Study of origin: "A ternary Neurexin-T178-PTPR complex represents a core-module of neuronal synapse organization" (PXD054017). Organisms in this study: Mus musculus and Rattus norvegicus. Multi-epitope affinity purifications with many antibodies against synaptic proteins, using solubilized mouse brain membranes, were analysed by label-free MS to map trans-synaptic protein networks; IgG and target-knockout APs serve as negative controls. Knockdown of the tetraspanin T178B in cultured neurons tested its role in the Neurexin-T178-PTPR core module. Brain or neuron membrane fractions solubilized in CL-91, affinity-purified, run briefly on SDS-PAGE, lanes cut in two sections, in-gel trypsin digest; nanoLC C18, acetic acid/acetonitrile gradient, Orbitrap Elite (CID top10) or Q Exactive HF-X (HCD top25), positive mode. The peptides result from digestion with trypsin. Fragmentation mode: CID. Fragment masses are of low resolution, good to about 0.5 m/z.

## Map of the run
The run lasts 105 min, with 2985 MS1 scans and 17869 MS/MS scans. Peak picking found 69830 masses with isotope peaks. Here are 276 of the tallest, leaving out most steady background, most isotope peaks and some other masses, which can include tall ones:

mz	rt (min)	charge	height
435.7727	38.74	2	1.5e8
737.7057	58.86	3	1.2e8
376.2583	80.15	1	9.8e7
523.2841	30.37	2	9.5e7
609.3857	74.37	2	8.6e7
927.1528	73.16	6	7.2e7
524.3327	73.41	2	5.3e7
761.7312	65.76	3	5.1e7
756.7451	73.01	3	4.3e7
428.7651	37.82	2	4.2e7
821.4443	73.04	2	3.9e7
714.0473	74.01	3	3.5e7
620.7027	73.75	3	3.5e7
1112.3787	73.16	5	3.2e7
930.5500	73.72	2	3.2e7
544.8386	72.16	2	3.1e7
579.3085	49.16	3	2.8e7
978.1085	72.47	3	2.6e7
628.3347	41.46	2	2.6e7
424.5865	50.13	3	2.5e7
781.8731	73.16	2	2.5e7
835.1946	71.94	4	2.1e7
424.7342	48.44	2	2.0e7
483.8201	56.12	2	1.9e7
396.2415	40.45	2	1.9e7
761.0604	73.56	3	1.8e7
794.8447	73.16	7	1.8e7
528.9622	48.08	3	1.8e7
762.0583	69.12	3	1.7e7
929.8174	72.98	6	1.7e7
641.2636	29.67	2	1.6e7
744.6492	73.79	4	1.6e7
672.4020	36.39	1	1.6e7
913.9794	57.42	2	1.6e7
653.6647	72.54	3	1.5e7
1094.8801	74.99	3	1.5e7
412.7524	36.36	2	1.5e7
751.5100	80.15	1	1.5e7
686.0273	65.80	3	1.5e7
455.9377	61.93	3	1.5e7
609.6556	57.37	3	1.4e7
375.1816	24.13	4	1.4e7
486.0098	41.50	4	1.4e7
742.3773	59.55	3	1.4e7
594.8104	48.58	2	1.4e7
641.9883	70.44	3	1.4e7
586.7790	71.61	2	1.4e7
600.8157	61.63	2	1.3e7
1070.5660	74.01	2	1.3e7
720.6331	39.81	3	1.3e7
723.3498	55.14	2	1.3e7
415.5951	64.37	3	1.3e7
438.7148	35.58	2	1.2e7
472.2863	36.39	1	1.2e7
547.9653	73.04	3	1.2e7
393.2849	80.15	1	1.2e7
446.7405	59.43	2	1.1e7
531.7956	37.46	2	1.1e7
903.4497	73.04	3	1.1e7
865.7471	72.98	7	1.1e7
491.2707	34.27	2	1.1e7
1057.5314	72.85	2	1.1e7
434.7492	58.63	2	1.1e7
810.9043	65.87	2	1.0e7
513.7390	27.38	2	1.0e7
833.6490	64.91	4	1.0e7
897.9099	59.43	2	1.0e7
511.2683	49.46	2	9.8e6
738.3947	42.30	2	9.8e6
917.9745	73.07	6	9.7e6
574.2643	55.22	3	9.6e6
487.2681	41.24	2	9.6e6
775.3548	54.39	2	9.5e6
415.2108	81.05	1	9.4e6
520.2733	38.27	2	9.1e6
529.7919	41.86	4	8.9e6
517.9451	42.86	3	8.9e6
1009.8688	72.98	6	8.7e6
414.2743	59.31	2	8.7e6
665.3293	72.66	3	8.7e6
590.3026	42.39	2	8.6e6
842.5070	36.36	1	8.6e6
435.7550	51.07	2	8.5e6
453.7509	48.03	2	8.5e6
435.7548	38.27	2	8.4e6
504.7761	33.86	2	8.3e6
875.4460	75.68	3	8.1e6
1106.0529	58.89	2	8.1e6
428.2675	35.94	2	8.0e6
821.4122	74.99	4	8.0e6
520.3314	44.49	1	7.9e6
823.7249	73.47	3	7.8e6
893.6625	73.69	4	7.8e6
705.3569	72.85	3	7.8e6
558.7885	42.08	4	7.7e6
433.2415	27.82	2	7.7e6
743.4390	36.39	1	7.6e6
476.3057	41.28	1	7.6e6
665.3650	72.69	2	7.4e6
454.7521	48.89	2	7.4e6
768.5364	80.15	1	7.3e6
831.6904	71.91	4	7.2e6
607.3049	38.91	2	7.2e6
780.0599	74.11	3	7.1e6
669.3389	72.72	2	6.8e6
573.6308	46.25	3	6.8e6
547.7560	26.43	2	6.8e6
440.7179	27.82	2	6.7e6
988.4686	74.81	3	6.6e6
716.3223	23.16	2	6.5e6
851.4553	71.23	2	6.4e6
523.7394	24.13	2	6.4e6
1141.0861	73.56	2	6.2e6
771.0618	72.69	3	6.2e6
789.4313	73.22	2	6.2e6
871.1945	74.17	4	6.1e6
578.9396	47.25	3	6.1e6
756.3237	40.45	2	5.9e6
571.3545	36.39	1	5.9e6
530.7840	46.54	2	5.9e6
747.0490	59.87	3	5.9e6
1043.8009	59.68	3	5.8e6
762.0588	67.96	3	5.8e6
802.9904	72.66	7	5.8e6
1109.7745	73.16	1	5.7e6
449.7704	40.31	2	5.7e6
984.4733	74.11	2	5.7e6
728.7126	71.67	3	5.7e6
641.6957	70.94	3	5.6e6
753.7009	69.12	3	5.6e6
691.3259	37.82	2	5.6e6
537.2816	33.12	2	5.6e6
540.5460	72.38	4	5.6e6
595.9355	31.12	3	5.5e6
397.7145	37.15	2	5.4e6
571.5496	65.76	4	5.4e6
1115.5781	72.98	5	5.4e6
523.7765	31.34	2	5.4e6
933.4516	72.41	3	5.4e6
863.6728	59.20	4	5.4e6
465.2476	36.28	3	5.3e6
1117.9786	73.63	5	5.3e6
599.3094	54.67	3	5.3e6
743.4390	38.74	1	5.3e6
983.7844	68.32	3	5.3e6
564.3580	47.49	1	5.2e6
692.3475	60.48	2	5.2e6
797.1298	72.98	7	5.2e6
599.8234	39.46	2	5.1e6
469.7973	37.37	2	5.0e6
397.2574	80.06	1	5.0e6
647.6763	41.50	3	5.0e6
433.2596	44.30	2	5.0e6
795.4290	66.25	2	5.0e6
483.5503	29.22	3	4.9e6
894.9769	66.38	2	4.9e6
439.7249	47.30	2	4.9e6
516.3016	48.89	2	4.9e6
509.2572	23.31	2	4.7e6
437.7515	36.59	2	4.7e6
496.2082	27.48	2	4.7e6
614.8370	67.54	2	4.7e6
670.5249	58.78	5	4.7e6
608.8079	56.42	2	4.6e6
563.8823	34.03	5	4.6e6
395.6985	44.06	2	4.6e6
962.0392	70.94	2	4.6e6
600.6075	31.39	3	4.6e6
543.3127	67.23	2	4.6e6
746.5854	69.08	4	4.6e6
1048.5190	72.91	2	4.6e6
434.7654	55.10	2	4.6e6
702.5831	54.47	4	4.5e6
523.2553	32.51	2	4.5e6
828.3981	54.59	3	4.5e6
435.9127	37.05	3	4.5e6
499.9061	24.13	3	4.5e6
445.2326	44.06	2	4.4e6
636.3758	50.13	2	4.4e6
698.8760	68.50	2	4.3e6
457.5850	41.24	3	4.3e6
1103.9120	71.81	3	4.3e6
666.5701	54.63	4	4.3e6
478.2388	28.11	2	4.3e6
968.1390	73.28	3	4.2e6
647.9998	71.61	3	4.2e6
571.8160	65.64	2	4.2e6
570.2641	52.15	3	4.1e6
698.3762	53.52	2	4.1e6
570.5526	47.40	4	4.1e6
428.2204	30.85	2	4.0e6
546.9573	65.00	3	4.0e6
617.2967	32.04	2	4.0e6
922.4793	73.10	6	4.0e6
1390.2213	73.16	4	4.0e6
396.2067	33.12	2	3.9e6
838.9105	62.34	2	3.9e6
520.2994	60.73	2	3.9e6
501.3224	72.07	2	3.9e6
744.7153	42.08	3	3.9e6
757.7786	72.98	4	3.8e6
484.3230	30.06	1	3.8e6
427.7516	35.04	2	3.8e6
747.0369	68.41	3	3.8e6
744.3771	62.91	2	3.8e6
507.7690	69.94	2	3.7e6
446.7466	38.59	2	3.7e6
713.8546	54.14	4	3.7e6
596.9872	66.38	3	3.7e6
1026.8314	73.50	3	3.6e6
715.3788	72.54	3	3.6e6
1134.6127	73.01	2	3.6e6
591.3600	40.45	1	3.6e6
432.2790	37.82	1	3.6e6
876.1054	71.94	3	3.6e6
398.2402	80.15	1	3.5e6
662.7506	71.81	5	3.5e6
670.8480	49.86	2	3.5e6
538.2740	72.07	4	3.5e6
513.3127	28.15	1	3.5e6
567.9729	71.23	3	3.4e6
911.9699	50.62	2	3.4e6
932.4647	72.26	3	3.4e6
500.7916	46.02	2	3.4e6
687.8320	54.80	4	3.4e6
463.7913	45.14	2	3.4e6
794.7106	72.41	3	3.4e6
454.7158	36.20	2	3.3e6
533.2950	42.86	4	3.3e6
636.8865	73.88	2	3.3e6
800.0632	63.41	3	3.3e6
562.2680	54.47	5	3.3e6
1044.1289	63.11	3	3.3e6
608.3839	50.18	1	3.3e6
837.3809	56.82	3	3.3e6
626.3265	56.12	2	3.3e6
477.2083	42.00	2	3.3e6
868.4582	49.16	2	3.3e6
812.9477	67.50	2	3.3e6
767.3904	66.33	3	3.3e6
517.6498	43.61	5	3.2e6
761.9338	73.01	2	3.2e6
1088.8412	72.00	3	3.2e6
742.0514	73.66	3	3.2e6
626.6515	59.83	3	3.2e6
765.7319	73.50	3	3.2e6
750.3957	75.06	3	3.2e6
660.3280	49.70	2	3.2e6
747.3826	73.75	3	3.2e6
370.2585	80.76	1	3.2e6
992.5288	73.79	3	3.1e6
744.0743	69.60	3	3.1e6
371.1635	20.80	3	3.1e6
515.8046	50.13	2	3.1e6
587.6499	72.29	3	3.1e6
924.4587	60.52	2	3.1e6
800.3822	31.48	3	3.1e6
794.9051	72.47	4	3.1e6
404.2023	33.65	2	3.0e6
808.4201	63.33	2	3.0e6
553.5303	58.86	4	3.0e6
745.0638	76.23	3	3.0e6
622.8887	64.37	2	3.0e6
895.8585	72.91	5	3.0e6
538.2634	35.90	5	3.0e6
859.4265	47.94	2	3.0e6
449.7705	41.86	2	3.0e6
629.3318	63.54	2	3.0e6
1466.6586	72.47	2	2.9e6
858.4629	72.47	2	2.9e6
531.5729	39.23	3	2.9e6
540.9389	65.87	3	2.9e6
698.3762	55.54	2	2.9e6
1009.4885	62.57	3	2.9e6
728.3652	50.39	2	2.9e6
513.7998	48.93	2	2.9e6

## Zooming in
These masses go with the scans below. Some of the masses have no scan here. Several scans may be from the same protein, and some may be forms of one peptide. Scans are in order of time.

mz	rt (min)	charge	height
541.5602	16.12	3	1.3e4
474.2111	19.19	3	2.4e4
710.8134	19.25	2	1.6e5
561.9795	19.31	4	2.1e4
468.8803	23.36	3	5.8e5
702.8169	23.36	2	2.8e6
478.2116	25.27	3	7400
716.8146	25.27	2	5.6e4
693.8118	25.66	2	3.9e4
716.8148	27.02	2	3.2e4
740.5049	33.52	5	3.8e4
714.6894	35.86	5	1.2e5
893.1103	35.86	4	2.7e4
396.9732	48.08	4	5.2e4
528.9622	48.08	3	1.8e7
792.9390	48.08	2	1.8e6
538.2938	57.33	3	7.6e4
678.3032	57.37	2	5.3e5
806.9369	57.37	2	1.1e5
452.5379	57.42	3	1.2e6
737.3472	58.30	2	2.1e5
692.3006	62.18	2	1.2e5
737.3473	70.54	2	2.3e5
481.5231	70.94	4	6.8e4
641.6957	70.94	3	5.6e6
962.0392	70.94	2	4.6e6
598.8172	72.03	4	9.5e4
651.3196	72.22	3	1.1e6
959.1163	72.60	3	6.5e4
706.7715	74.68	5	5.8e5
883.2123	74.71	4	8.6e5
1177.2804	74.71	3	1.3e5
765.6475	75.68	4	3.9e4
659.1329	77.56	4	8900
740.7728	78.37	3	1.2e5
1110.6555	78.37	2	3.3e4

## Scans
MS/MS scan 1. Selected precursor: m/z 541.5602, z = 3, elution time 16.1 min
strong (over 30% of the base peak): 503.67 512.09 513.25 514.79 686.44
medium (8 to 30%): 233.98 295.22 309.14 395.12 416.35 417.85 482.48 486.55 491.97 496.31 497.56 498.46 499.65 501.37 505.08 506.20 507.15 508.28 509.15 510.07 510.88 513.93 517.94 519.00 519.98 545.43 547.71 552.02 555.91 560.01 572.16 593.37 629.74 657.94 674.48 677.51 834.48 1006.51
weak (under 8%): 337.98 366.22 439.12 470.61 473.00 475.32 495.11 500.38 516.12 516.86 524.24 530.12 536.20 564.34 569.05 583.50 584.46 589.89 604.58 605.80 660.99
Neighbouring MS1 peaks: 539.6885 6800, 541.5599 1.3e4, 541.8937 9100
Peak assignments:
| m/z | ion |
|---|---|
| 309.14 | b4 or b8++ |
| 366.22 | b5 |
| 416.35 | y3 |
| 417.85 | y6++ |
| 439.12 | y12+++ |
| 503.67 | y8++ or y14+++ |
| 545.43 | y4 |
| 604.58 | b13++ |
| 629.74 | y11++ |
| 657.94 | y12++ |
| 660.99 | b14++ |
| 674.48 | y5 or b9 |
| 686.44 | y13++ |
| 834.48 | y6 |
| 1006.51 | y8 |
Sequences that fit:
1. GGHGGGGHGDC(cam)EELQR | 0.99

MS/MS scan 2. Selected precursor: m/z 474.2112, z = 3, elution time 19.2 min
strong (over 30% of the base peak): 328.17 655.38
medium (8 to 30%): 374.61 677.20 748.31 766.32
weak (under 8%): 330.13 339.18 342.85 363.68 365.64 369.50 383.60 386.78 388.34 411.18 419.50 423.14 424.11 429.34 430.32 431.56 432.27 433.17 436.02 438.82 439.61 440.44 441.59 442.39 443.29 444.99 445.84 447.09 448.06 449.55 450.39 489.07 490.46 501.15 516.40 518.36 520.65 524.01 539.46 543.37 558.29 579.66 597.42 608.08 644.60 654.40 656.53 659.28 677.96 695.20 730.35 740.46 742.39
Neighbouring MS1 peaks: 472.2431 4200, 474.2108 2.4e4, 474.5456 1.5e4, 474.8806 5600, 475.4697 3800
Peak assignments:
| m/z | ion |
|---|---|
| 328.17 | y6++ |
| 339.18 | b6-H2O++ |
| 363.68 | y7++ |
| 374.61 | b7-H2O++ |
| 383.60 | b7++ |
| 501.15 | y4 |
| 558.29 | y5 |
| 655.38 | y6 |
| 656.53 | y6 13C |
| 677.20 | b6-H2O |
| 695.20 | b6 |
| 748.31 | b7-H2O |
| 766.32 | b7 |
Sequences that fit:
1. M(ox)ETETSAPGEQPK | 0.90

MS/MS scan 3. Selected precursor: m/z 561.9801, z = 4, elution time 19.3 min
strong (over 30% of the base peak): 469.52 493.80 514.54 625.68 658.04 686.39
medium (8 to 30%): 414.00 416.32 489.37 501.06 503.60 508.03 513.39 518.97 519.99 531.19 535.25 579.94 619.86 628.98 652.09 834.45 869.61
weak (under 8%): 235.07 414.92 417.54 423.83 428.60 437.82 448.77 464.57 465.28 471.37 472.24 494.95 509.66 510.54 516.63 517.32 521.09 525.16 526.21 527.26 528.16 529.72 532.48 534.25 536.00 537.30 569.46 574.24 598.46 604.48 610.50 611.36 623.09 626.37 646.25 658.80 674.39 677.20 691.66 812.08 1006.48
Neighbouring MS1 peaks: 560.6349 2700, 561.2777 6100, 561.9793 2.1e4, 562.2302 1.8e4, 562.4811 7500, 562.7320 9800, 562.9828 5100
Against scan 1, this peptide measures about 622.23 Da heavier. The peaks in common include that scan's y3, y6, y8, y12++ and y13++.
Peak assignments:
| m/z | ion |
|---|---|
| 414.00 | b14+++ or y11-H2O+++ |
| 416.32 | y3 |
| 503.60 | y14+++ or y8++ |
| 508.03 | b5 |
| 514.54 | b12-H2O++ |
| 579.94 | y17+++ |
| 625.68 | y18+++ |
| 658.04 | y12++ |
| 674.39 | y5 |
| 686.39 | y13++ |
| 812.08 | y16++ |
| 834.45 | y6 |
| 869.61 | y17++ |
| 1006.48 | y8 |
Sequences that fit:
1. GDTPHDGGHGGGGHGDC(cam)EELQR | 0.99

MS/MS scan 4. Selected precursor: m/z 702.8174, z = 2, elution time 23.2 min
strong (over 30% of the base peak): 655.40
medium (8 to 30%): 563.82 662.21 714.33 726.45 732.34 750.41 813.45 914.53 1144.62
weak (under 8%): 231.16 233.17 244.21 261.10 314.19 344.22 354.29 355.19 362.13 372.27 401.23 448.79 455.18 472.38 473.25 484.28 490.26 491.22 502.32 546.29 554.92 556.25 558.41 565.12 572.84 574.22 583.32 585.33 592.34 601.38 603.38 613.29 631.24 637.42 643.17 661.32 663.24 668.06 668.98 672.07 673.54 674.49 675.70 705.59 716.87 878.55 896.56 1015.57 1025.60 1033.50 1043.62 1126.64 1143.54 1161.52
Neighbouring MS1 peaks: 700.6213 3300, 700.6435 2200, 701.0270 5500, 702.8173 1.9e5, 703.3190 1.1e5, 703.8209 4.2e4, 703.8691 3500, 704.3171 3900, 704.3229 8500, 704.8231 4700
Relative to scan 2, this peptide measures about 15.99 Da lighter. Shared peaks include scan 2's y5 and y6. Moved by the same mass: that scan's b7 to 750.41.
Peak assignments:
| m/z | ion |
|---|---|
| 244.21 | y2 |
| 261.10 | b2 |
| 362.13 | b3 |
| 372.27 | y3 |
| 473.25 | b4-H2O |
| 491.22 | b4 |
| 558.41 | y5 |
| 563.82 | y11-H2O++ |
| 572.84 | y11++ |
| 574.22 | b5-H2O |
| 592.34 | b5 |
| 655.40 | y6 |
| 661.32 | b6-H2O |
| 726.45 | y7 |
| 732.34 | b7-H2O |
| 750.41 | b7 |
| 813.45 | y8 |
| 914.53 | y9 |
| 1033.50 | b10 |
| 1043.62 | y10 |
| 1126.64 | y11-H2O |
| 1143.54 | b11-H2O |
| 1144.62 | y11 |
| 1161.52 | b11 |
Sequences that fit:
1. METETSAPGEQPK | 0.99

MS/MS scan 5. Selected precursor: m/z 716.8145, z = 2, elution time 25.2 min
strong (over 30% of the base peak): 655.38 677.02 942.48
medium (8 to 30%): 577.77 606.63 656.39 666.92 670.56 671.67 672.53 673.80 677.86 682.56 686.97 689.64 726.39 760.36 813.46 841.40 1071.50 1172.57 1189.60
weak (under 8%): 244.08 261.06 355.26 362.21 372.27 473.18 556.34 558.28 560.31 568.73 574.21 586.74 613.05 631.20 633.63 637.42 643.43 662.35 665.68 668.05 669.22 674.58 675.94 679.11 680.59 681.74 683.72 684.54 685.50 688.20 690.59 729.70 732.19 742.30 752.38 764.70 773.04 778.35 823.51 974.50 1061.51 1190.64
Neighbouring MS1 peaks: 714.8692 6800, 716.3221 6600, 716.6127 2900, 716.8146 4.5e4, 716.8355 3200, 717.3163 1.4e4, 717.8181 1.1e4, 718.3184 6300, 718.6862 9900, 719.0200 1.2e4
Relative to scan 4, this peptide measures about 27.99 Da heavier. Recurring here: scan 4's b2, b3, y3, y5, y6 and y7. Moved by the same mass: that scan's b7 to 778.35, b10 to 1061.51, b11 to 1189.60, y8 to 841.40, y9 to 942.48.
Peak assignments:
| m/z | ion |
|---|---|
| 261.06 | b2 |
| 355.26 | y3-NH3 |
| 362.21 | b3 |
| 372.27 | y3 |
| 473.18 | b4-H2O |
| 558.28 | y5 |
| 574.21 | b5-H2O |
| 577.77 | y11-H2O++ |
| 637.42 | y6-H2O |
| 655.38 | y6 |
| 656.39 | y6 13C |
| 726.39 | y7 |
| 760.36 | b7-H2O |
| 778.35 | b7 |
| 823.51 | y8-H2O |
| 841.40 | y8 |
| 942.48 | y9 |
| 1061.51 | b10 |
| 1071.50 | y10 |
| 1172.57 | y11 |
| 1189.60 | b11 |
| 1190.64 | b11 13C |
Sequences that fit:
1. METETS(fo)APGEQPK | 0.90

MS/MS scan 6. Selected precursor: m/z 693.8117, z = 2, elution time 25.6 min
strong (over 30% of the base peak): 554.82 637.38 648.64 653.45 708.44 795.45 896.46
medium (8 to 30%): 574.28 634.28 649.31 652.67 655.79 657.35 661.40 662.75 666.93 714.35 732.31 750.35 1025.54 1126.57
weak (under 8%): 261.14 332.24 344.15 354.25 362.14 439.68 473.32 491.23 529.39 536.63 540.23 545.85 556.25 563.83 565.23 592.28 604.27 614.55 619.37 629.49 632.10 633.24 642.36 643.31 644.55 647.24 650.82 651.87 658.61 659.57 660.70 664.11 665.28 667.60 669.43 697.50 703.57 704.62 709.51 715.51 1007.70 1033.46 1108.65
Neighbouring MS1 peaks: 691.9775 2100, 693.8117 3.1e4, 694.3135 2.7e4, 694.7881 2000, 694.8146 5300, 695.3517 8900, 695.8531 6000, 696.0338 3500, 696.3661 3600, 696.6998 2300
Peak assignments: nothing assigned
Sequences that fit: not identified

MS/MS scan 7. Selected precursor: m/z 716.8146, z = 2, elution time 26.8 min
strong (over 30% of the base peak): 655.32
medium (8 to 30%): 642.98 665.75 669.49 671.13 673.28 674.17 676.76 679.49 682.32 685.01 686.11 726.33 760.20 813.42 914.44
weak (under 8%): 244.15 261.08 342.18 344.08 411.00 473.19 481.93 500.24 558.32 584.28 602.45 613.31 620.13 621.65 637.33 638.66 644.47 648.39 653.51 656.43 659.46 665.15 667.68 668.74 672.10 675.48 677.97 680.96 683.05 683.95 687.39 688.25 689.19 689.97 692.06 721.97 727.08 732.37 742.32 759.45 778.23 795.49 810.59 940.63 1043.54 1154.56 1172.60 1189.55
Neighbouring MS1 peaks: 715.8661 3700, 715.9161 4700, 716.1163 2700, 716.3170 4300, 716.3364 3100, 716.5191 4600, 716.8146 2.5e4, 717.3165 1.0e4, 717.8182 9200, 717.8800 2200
Same precursor as scan 5, but 2 min later. A modification may sit on another residue here, which would move the fragments between the two sites. The peaks in common include scan 5's b2, b7, b11, y5, y6, y7 and y11.
Peak assignments:
| m/z | ion |
|---|---|
| 244.15 | y2 |
| 261.08 | b2 |
| 558.32 | y5 |
| 620.13 | b5 |
| 637.33 | y6-H2O |
| 655.32 | y6 |
| 656.43 | y6 13C |
| 726.33 | y7 |
| 760.20 | b7-H2O |
| 778.23 | b7 |
| 813.42 | y8 |
| 914.44 | y9 |
| 1043.54 | y10 |
| 1154.56 | y11-H2O |
| 1172.60 | y11 |
| 1189.55 | b11 |
Sequences that fit:
1. MET(fo)ETSAPGEQPK | 0.60
2. METET(fo)SAPGEQPK | 0.20
3. none of these | 0.20
Too few site-determining ions to place the modification firmly.

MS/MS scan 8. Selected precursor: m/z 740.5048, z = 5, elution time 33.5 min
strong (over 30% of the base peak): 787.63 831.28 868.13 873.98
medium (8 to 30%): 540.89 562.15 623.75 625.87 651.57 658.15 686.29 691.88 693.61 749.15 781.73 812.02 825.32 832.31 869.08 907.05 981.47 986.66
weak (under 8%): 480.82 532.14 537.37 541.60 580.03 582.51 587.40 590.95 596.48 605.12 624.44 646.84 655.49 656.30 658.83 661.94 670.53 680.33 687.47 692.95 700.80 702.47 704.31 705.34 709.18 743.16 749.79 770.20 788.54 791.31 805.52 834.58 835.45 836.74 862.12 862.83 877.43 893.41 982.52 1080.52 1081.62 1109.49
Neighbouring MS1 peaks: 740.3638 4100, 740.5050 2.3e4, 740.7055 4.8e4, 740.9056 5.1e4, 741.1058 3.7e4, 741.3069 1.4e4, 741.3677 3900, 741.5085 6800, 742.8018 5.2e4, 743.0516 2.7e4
Peak assignments:
| m/z | ion |
|---|---|
| 537.37 | b4 |
| 540.89 | b10++ |
| 625.87 | y18+++ |
| 658.15 | y19+++ or y12++ |
| 691.88 | y20+++ |
| 749.15 | y22+++ |
| 787.63 | y23+++ |
| 812.02 | y16++ |
| 831.28 | y24+++ |
| 873.98 | y25+++ |
| 907.05 | y26+++ |
| 981.47 | b9 or b18++ |
| 986.66 | y19++ |
| 1080.52 | b10 |
| 1081.62 | b10 13C |
Sequences that fit:
1. KNMYSGGENVQMN(deam)GDTPHDGGHGGGGHGDC(cam)EELQR | 0.55
2. KNMYSGGEN(deam)VQMNGDTPHDGGHGGGGHGDC(cam)EELQR | 0.15
3. KN(deam)MYSGGENVQMNGDTPHDGGHGGGGHGDC(cam)EELQR | 0.05
4. KNMYSGGENVQ(deam)MNGDTPHDGGHGGGGHGDC(cam)EELQR | 0.05
5. none of these | 0.20
Too few site-determining ions to place the modification firmly.

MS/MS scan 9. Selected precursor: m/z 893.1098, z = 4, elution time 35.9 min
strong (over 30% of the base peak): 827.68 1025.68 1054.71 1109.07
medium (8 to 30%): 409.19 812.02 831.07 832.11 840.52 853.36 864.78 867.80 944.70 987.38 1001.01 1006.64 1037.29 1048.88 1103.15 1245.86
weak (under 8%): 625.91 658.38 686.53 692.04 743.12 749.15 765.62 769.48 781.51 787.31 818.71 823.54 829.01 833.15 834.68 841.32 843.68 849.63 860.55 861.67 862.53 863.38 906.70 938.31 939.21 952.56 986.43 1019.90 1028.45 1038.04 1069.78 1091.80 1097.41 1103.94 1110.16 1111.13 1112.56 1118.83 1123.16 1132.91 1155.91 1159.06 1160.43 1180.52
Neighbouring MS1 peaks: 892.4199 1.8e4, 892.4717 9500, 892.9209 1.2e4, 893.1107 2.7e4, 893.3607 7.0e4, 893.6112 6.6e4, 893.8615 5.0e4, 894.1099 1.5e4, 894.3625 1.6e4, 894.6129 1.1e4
Peak assignments:
| m/z | ion |
|---|---|
| 409.19 | b3 |
| 812.02 | y16++ |
| 831.07 | y24+++ |
| 853.36 | b8 |
| 944.70 | y27+++ |
| 952.56 | b9 |
| 986.43 | y19++ |
| 1006.64 | y8 or y29+++ |
| 1025.68 | y30+++ |
| 1037.29 | y20++ |
| 1054.71 | y31+++ |
| 1103.15 | y32-H2O+++ or y32-NH3+++ |
| 1109.07 | y32+++ |
| 1123.16 | y22++ |
| 1245.86 | y24++ |
Sequences that fit:
1. NMYSGGENVQMNGDTPHDGGHGGGGHGDC(cam)EELQR | 0.99

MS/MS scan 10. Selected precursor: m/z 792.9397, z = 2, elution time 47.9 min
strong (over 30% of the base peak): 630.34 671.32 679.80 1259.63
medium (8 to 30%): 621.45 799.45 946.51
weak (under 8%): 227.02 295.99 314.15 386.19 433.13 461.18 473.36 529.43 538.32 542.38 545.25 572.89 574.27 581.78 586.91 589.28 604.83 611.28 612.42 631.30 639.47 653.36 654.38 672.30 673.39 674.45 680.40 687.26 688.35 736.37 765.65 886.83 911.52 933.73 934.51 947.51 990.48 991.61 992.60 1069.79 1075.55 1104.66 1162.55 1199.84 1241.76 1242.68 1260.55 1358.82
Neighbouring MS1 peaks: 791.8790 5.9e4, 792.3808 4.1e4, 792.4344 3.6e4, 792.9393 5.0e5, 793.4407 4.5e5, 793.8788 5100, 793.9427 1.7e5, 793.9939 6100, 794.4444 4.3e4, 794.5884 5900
Peak assignments:
| m/z | ion |
|---|---|
| 386.19 | y3 |
| 473.36 | y4 |
| 572.89 | y10-H2O++ |
| 574.27 | y5 |
| 581.78 | y10++ |
| 621.45 | b6-H2O or y11-H2O++ |
| 630.34 | y11++ |
| 671.32 | y6 |
| 672.30 | y6 13C |
| 679.80 | y12++ |
| 736.37 | y13++ |
| 799.45 | y7 |
| 946.51 | y8 |
| 947.51 | y8 13C |
| 1075.55 | y9 |
| 1162.55 | y10 |
| 1259.63 | y11 |
| 1260.55 | y11 13C |
| 1358.82 | y12 |
Sequences that fit:
1. LIVPSEFKPTSPNR | 0.99

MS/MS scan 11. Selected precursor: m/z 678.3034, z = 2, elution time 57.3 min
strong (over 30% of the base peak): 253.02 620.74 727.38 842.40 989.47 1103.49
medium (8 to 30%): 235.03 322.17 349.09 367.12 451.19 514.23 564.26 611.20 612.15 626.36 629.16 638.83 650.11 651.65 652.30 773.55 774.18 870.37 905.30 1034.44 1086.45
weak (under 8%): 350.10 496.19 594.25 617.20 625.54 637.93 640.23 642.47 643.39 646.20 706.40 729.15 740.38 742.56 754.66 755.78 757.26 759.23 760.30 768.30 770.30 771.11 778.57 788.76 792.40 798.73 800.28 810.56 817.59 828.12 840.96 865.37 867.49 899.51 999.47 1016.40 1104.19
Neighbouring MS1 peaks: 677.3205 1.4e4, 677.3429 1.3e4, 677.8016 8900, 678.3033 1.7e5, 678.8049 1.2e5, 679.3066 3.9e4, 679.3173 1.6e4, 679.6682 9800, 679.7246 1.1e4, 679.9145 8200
Peak assignments:
| m/z | ion |
|---|---|
| 235.03 | b2-H2O |
| 253.02 | b2 |
| 322.17 | y2 |
| 349.09 | b3-H2O |
| 367.12 | b3 |
| 451.19 | y3 |
| 496.19 | b4-H2O |
| 514.23 | b4 |
| 564.26 | y4 |
| 611.20 | b5-H2O |
| 612.15 | b5-NH3 |
| 620.74 | y9++ |
| 629.16 | b5 |
| 727.38 | y5 |
| 774.18 | b6-H2O |
| 792.40 | b6 |
| 842.40 | y6 |
| 905.30 | b7 |
| 989.47 | y7 |
| 1016.40 | b8-H2O |
| 1034.44 | b8 |
| 1086.45 | y8-NH3 |
| 1103.49 | y8 |
Sequences that fit:
1. DHNFDYLEFR | 0.99

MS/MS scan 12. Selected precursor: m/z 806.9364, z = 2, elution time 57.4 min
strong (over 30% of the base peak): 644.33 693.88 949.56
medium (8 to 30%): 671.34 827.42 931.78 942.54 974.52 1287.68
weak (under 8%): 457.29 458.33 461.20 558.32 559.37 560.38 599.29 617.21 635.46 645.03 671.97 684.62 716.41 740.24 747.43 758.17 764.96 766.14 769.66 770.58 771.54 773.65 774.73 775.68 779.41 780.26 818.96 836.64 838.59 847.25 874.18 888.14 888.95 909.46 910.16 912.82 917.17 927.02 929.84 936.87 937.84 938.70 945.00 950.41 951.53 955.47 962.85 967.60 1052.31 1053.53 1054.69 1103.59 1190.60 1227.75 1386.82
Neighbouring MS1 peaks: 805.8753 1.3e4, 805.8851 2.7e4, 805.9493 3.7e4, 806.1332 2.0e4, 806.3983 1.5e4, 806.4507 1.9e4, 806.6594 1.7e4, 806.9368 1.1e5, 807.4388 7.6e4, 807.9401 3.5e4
Against scan 10, this peptide measures about 27.99 Da heavier. Recurring here: that scan's y6. Shifted by that mass: that scan's y7 to 827.42, y8 to 974.52, y9 to 1103.59, y10 to 1190.60, y11 to 1287.68.
Peak assignments:
| m/z | ion |
|---|---|
| 644.33 | y11++ |
| 671.34 | y6 |
| 693.88 | y12++ |
| 827.42 | y7 |
| 942.54 | b8 |
| 974.52 | y8 |
| 1103.59 | y9 |
| 1190.60 | y10 |
| 1227.75 | b11 |
| 1287.68 | y11 |
| 1386.82 | y12 |
Sequences that fit:
1. LIVPSEFK(fo)PTSPNR | 0.90

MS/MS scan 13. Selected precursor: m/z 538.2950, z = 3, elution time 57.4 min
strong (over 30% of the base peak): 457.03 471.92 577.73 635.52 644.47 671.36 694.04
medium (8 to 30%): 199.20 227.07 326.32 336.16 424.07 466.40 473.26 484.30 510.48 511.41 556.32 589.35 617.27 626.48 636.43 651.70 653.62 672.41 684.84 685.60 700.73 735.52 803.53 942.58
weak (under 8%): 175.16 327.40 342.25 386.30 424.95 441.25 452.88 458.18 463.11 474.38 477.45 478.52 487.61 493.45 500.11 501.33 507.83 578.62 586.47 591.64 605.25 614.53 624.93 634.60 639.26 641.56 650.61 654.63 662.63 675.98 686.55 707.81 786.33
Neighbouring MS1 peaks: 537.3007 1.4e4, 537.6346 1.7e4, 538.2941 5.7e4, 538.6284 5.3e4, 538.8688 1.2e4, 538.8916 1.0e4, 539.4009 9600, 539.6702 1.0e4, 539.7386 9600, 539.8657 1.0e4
Same neutral mass as scan 12, in a different charge state and at about the same time. The peaks in common include that scan's b8, y6, y11++ and y12++.
Peak assignments:
| m/z | ion |
|---|---|
| 175.16 | y1 |
| 199.20 | a2 |
| 227.07 | b2 |
| 326.32 | b3 |
| 336.16 | y6++ |
| 386.30 | y3 |
| 471.92 | b8++ |
| 473.26 | y4 |
| 510.48 | b5 |
| 511.41 | b9-H2O++ |
| 556.32 | y5-H2O |
| 614.53 | b11++ |
| 635.52 | y11-H2O++ |
| 639.26 | b6 |
| 644.47 | y11++ |
| 671.36 | y6 |
| 672.41 | y6 13C |
| 684.84 | y12-H2O++ |
| 694.04 | y12++ |
| 786.33 | b7 |
| 942.58 | b8 |
Sequences that fit:
1. LIVPSEFK(fo)PTSPNR | 0.85
2. none of these | 0.15

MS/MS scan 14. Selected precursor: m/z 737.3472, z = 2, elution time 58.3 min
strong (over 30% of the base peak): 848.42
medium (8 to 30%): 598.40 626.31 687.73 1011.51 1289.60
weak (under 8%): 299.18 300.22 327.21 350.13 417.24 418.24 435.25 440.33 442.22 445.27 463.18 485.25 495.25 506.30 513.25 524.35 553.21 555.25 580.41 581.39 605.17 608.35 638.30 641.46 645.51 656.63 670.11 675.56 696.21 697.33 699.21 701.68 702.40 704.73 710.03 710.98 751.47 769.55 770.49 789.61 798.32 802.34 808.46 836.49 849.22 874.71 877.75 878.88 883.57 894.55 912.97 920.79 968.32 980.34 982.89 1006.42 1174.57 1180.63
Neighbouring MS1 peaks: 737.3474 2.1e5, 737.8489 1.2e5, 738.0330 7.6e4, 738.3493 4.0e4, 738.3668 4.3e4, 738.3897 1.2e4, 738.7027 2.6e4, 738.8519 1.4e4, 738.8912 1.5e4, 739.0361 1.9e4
Peak assignments:
| m/z | ion |
|---|---|
| 300.22 | b3 |
| 435.25 | a4 |
| 463.18 | b4 |
| 598.40 | a5 |
| 608.35 | b5-H2O |
| 626.31 | b5 |
| 638.30 | y5 |
| 836.49 | b7 |
| 848.42 | y7 |
| 1011.51 | y8 |
| 1174.57 | y9 |
| 1289.60 | y10 |
Sequences that fit:
1. LADYYPINS(fo)DFK | 0.85
2. none of these | 0.15

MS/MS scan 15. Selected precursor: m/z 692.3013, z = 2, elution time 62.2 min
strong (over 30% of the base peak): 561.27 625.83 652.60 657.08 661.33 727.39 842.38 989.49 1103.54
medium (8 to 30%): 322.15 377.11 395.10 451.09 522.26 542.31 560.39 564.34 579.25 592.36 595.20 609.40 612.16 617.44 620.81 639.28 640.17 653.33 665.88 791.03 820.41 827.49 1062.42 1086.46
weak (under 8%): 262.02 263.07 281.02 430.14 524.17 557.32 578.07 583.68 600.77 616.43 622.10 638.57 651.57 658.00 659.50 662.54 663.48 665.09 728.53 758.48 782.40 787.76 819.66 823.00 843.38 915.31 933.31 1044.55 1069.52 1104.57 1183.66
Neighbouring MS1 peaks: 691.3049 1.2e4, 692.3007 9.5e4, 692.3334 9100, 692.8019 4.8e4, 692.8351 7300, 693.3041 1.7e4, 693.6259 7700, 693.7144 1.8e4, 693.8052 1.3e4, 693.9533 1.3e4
Relative to scan 11, this peptide measures about 28.00 Da heavier. Shared peaks include that scan's y2, y3, y4, y5, y6, y7, y8 and y9++. Moved by the same mass: scan 11's b2 to 281.02, b3 to 395.10, b4 to 542.31, b6 to 820.41, b7 to 933.31.
Peak assignments:
| m/z | ion |
|---|---|
| 281.02 | b2 |
| 322.15 | y2 |
| 377.11 | b3-H2O |
| 395.10 | b3 |
| 451.09 | y3 |
| 524.17 | b4-H2O |
| 542.31 | b4 |
| 564.34 | y4 |
| 620.81 | y9++ |
| 639.28 | b5-H2O |
| 727.39 | y5 |
| 728.53 | y5 13C |
| 820.41 | b6 |
| 842.38 | y6 |
| 843.38 | y6 13C |
| 915.31 | b7-H2O |
| 933.31 | b7 |
| 989.49 | y7 |
| 1044.55 | b8-H2O |
| 1062.42 | b8 |
| 1086.46 | y8-NH3 |
| 1103.54 | y8 |
| 1104.57 | y8 13C |
Sequences that fit:
1. (fo)-DHNFDYLEFR | 0.85
2. none of these | 0.15

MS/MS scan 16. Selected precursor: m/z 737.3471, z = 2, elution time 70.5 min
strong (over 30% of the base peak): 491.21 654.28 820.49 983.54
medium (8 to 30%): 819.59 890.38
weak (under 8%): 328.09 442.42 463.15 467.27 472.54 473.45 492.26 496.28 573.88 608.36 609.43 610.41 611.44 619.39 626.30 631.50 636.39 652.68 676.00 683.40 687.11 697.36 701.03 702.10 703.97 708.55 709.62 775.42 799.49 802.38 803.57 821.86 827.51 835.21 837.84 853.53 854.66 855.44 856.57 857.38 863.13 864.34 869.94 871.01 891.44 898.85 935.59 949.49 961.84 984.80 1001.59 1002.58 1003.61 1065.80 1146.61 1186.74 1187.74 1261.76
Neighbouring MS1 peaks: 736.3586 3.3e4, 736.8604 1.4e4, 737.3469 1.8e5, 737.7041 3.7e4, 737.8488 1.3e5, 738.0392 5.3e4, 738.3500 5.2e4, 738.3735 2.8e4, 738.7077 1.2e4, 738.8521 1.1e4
Peak assignments:
| m/z | ion |
|---|---|
| 328.09 | b3 |
| 463.15 | a4 |
| 491.21 | b4 |
| 496.28 | y4 |
| 610.41 | y5 |
| 611.44 | y5 13C |
| 631.50 | y10++ |
| 636.39 | b5-H2O |
| 654.28 | b5 |
| 802.38 | y7-H2O |
| 803.57 | y7-H2O 13C |
| 820.49 | y7 |
| 864.34 | b7 |
| 983.54 | y8 |
| 1146.61 | y9 |
Sequences that fit:
1. (fo)-LADYYPINSDFK | 0.90

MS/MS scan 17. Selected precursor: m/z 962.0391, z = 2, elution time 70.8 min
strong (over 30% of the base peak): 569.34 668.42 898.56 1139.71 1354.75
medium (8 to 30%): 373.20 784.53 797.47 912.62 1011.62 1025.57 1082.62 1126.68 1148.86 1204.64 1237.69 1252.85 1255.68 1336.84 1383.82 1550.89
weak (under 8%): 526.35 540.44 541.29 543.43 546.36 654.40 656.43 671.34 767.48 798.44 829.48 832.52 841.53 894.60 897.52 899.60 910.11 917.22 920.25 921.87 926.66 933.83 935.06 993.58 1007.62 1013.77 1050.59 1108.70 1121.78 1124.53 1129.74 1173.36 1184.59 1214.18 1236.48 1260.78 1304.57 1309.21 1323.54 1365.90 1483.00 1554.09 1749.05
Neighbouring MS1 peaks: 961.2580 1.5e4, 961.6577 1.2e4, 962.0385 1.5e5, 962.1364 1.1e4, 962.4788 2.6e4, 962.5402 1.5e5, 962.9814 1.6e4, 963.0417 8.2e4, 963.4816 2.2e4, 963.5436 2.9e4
Peak assignments:
| m/z | ion |
|---|---|
| 373.20 | y3 |
| 540.44 | b5 |
| 569.34 | y5 |
| 654.40 | b6-NH3 |
| 668.42 | y6 |
| 671.34 | b6 |
| 767.48 | b7-NH3 |
| 784.53 | b7 |
| 797.47 | y7 |
| 798.44 | y7 13C |
| 832.52 | y16-H2O++ |
| 841.53 | b8 |
| 894.60 | b9-H2O |
| 898.56 | y8 |
| 899.60 | y8 13C |
| 912.62 | b9 |
| 993.58 | y9-H2O |
| 1007.62 | b10-H2O |
| 1011.62 | y9 |
| 1025.57 | b10 |
| 1082.62 | y10 |
| 1108.70 | b11-H2O |
| 1121.78 | y11-H2O |
| 1126.68 | b11 |
| 1139.71 | y11 |
| 1237.69 | b12-H2O |
| 1252.85 | y12 |
| 1255.68 | b12 |
| 1336.84 | b13-H2O |
| 1354.75 | b13 |
| 1365.90 | y13-H2O |
| 1383.82 | y13 |
| 1483.00 | y14 |
| 1550.89 | b15 |
| 1749.05 | b17 |
Sequences that fit:
1. LQQAVMLGALTEVPVPTR | 0.99

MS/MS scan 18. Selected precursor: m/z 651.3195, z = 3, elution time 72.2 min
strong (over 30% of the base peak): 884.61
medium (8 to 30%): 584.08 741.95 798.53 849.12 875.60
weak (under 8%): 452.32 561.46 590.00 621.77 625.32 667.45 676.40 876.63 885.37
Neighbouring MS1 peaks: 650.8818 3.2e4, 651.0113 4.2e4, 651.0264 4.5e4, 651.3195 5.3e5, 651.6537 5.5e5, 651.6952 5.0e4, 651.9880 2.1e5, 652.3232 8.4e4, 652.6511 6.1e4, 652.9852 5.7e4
Peak assignments:
| m/z | ion |
|---|---|
| 452.32 | b5-H2O |
| 584.08 | y15-H2O+++ |
| 667.45 | y11-H2O++ |
| 676.40 | y11++ |
| 741.95 | y12++ |
| 798.53 | y13++ |
| 849.12 | y14++ |
| 875.60 | y15-H2O++ or y7-H2O |
| 884.61 | y15++ |
Sequences that fit:
1. AIATLMS(fo)DEVFHDIAYK | 0.35
2. none of these | 0.65

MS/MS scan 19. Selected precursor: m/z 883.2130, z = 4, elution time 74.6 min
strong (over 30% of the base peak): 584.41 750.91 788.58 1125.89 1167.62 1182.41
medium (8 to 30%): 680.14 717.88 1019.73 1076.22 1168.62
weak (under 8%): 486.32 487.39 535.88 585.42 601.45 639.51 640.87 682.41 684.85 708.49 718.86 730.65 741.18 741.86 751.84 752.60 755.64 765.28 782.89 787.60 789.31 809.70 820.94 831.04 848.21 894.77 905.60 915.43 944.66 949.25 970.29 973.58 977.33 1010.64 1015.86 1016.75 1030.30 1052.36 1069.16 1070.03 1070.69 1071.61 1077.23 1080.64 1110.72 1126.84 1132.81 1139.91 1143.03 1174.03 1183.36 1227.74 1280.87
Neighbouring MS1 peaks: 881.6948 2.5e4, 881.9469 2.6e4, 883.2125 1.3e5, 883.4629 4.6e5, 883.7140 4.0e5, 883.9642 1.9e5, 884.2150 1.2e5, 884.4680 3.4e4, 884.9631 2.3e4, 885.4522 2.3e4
Peak assignments:
| m/z | ion |
|---|---|
| 486.32 | y4 |
| 584.41 | y10++ or y5-NH3 |
| 601.45 | y5 |
| 680.14 | b18+++ |
| 717.88 | b13++ or b19+++ |
| 750.91 | b20+++ |
| 787.60 | y6 |
| 788.58 | b21+++ |
| 905.60 | b16++ |
| 973.58 | y8 |
| 1019.73 | b18++ |
| 1070.69 | y9 |
| 1071.61 | y9 13C |
| 1076.22 | b19++ |
| 1125.89 | b20++ |
| 1167.62 | y10 |
| 1168.62 | y10 13C |
| 1182.41 | b21++ |
| 1280.87 | y11 |
Sequences that fit:
1. AKDRHDLIAGIDEFLDEVIVLPPGEWDPTIR | 0.99

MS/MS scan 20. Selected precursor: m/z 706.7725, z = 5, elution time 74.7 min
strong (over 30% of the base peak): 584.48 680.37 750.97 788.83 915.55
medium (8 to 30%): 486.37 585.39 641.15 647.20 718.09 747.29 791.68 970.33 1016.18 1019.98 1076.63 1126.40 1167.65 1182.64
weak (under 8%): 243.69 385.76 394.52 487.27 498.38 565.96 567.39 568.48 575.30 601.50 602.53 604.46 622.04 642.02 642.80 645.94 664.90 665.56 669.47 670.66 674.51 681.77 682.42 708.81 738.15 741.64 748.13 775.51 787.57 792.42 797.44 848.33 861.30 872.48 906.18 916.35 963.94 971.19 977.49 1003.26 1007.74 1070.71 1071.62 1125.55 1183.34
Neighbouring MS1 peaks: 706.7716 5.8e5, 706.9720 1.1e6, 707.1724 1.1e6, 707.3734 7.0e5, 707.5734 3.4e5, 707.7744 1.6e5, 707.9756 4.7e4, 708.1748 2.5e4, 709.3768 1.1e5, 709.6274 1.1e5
Same neutral mass as scan 19, in a different charge state and at about the same time. The peaks in common include that scan's b18+++, b20++, b20+++, b21+++, y4, y5, y9 and y10.
Peak assignments:
| m/z | ion |
|---|---|
| 486.37 | y4 |
| 584.48 | y10++ |
| 601.50 | y5 |
| 641.15 | y11++ or b17-H2O+++ |
| 647.20 | b17+++ |
| 680.37 | b18+++ |
| 718.09 | b13++ or b19+++ |
| 747.29 | y13++ |
| 750.97 | b20+++ |
| 788.83 | b21+++ |
| 791.68 | b14++ |
| 915.55 | b25+++ |
| 970.33 | b17++ |
| 1019.98 | b18++ |
| 1070.71 | y9 |
| 1125.55 | b20++ |
| 1167.65 | y10 |
Sequences that fit:
1. AKDRHDLIAGIDEFLDEVIVLPPGEWDPTIR | 0.90

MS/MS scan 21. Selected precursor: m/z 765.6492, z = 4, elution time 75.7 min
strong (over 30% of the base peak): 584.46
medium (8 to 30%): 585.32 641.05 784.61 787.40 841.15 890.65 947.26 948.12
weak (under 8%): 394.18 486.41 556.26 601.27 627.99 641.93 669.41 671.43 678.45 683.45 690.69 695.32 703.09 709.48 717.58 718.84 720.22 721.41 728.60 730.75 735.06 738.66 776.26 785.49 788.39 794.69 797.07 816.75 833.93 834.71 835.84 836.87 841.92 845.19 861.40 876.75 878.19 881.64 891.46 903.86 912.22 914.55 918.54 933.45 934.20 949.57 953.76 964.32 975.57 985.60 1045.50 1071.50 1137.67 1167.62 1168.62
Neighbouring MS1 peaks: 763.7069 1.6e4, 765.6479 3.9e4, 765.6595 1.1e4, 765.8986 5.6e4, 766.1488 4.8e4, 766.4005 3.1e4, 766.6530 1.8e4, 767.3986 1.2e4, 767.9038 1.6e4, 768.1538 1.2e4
Relative to scan 19, this peptide measures about 470.26 Da lighter. Shared peaks include that scan's y4, y5, y6 and y10. Moved by the same mass, divided by the ion's charge: that scan's b18++ to 784.61 (b14++ here), b19++ to 841.15 (b15++ here), b20++ to 890.65 (b16++ here), b21++ to 947.26 (b17++ here).
Peak assignments:
| m/z | ion |
|---|---|
| 486.41 | y4 |
| 584.46 | y10++ |
| 601.27 | y5 |
| 641.05 | y11++ |
| 784.61 | b14++ |
| 787.40 | y6 |
| 788.39 | y6 13C |
| 841.15 | b15++ |
| 890.65 | b16++ |
| 918.54 | y16++ |
| 947.26 | b17++ |
| 1167.62 | y10 |
Sequences that fit:
1. HDLIAGIDEFLDEVIVLPPGEWDPTIR | 0.99

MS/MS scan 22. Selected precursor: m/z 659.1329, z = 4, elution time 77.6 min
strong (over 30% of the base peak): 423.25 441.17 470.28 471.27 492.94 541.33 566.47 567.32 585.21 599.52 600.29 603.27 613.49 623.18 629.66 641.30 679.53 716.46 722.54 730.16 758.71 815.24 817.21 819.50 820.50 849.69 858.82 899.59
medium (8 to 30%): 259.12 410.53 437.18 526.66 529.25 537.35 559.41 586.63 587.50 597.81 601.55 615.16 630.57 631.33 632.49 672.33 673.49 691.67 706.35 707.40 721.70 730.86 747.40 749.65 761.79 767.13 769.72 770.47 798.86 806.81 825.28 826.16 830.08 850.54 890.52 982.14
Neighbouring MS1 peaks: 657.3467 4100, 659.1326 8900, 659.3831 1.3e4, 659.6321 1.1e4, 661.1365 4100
Peak assignments:
| m/z | ion |
|---|---|
| 470.28 | y4 |
| 471.27 | y4 13C |
| 492.94 | b9++ |
| 541.33 | y5 |
| 566.47 | b10++ |
| 672.33 | y6 |
| 679.53 | b12++ |
| 730.16 | b13++ |
| 749.65 | b14-H2O++ |
| 758.71 | b14++ |
| 815.24 | b15++ |
| 819.50 | y7 |
| 858.82 | b16++ |
Sequences that fit:
1. EQRVTGTLVFILTGLSVFMAPILK | 0.99

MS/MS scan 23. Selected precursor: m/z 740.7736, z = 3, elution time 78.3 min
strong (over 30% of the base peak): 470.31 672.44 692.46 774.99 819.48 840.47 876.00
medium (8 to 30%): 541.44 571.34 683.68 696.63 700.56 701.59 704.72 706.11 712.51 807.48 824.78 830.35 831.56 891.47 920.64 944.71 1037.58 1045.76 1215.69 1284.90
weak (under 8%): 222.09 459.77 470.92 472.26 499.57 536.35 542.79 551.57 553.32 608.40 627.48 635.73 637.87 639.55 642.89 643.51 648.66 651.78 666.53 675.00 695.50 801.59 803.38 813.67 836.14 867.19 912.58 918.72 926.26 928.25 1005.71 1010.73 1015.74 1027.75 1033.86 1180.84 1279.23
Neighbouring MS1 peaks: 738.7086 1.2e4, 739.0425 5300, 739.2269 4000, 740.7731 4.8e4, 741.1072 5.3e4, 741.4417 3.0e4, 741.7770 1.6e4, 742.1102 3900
Compared with scan 22, the neutral mass is about 413.20 Da lighter. Shared peaks include scan 22's y4, y5, y6 and y7. Moved by the same mass, divided by the ion's charge: that scan's b15++ to 608.40 (b12++ here).
Peak assignments:
| m/z | ion |
|---|---|
| 459.77 | y8++ |
| 470.31 | y4 |
| 472.26 | b5 |
| 541.44 | y5 |
| 553.32 | b6-H2O |
| 571.34 | b6 |
| 608.40 | b12++ |
| 642.89 | b13-H2O++ |
| 672.44 | y6 |
| 692.46 | b14-H2O++ |
| 695.50 | y13++ |
| 774.99 | b15++ |
| 801.59 | y7-H2O |
| 819.48 | y7 |
| 831.56 | b8 |
| 840.47 | b16++ |
| 876.00 | b17++ |
| 918.72 | y8 |
| 944.71 | b9 |
| 1005.71 | y9 |
| 1010.73 | y19++ |
| 1037.58 | b20++ |
| 1045.76 | b10 |
| 1215.69 | b12 |
Sequences that fit:
1. VTGTLVFILTGLSVFMAPILK | 0.99

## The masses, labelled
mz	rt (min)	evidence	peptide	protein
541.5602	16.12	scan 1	GGHGGGGHGDC(cam)EELQR	Slc4a4
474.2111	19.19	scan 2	M(ox)ETETSAPGEQPK	Slc4a4
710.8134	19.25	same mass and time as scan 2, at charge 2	M(ox)ETETSAPGEQPK	Slc4a4
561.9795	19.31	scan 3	GDTPHDGGHGGGGHGDC(cam)EELQR	Slc4a4
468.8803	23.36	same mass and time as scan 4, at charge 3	METETSAPGEQPK	Slc4a4
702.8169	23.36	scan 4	METETSAPGEQPK	Slc4a4
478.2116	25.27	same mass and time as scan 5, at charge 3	METETS(fo)APGEQPK	Slc4a4
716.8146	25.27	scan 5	METETS(fo)APGEQPK	Slc4a4
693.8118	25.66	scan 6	no label	-
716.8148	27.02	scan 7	MET(fo)ETSAPGEQPK (uncertain)	Slc4a4, if the peptide is right
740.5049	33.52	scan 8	KNMYSGGENVQMN(deam)GDTPHDGGHGGGGHGDC(cam)EELQR (site uncertain)	Slc4a4
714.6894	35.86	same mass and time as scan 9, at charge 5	NMYSGGENVQMNGDTPHDGGHGGGGHGDC(cam)EELQR	Slc4a4
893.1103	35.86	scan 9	NMYSGGENVQMNGDTPHDGGHGGGGHGDC(cam)EELQR	Slc4a4
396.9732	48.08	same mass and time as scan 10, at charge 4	LIVPSEFKPTSPNR	Slc4a4
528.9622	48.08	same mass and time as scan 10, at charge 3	LIVPSEFKPTSPNR	Slc4a4
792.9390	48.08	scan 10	LIVPSEFKPTSPNR	Slc4a4
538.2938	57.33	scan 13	LIVPSEFK(fo)PTSPNR	Slc4a4
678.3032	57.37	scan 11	DHNFDYLEFR	Slc4a4
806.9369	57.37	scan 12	LIVPSEFK(fo)PTSPNR	Slc4a4
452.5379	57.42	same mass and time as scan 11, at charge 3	DHNFDYLEFR	Slc4a4
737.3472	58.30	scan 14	LADYYPINS(fo)DFK	Slc4a4
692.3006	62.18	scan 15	(fo)-DHNFDYLEFR	Slc4a4
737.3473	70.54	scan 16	(fo)-LADYYPINSDFK	Slc4a4
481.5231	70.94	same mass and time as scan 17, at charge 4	LQQAVMLGALTEVPVPTR	Slc4a4
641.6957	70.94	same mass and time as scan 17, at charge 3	LQQAVMLGALTEVPVPTR	Slc4a4
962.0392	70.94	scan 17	LQQAVMLGALTEVPVPTR	Slc4a4
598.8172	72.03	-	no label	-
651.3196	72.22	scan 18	AIATLMS(fo)DEVFHDIAYK (only a guess)	Slc4a4, if the peptide is right
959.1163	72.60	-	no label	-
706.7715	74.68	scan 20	AKDRHDLIAGIDEFLDEVIVLPPGEWDPTIR	Slc4a4
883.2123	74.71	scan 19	AKDRHDLIAGIDEFLDEVIVLPPGEWDPTIR	Slc4a4
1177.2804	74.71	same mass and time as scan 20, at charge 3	AKDRHDLIAGIDEFLDEVIVLPPGEWDPTIR	Slc4a4
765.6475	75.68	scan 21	HDLIAGIDEFLDEVIVLPPGEWDPTIR	Slc4a4
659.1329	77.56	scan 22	EQRVTGTLVFILTGLSVFMAPILK	Slc4a4
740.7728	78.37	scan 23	VTGTLVFILTGLSVFMAPILK	Slc4a4
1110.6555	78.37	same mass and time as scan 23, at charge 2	VTGTLVFILTGLSVFMAPILK	Slc4a4

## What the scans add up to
- Scans 1, 2, 3, 4, 5, 8, 9, 10, 11, 12, 13, 14, 15, 16, 17, 19, 20, 21, 22 and 23: 13 peptides of Electrogenic sodium bicarbonate cotransporter 1 (Slc4a4, O88343). These scans cover residues 305-322, 360-390, 404-438, 545-554, 607-618, 753-766, 857-869 and 875-898 of its 1079 residues. Scans 7 and 18 may belong here too.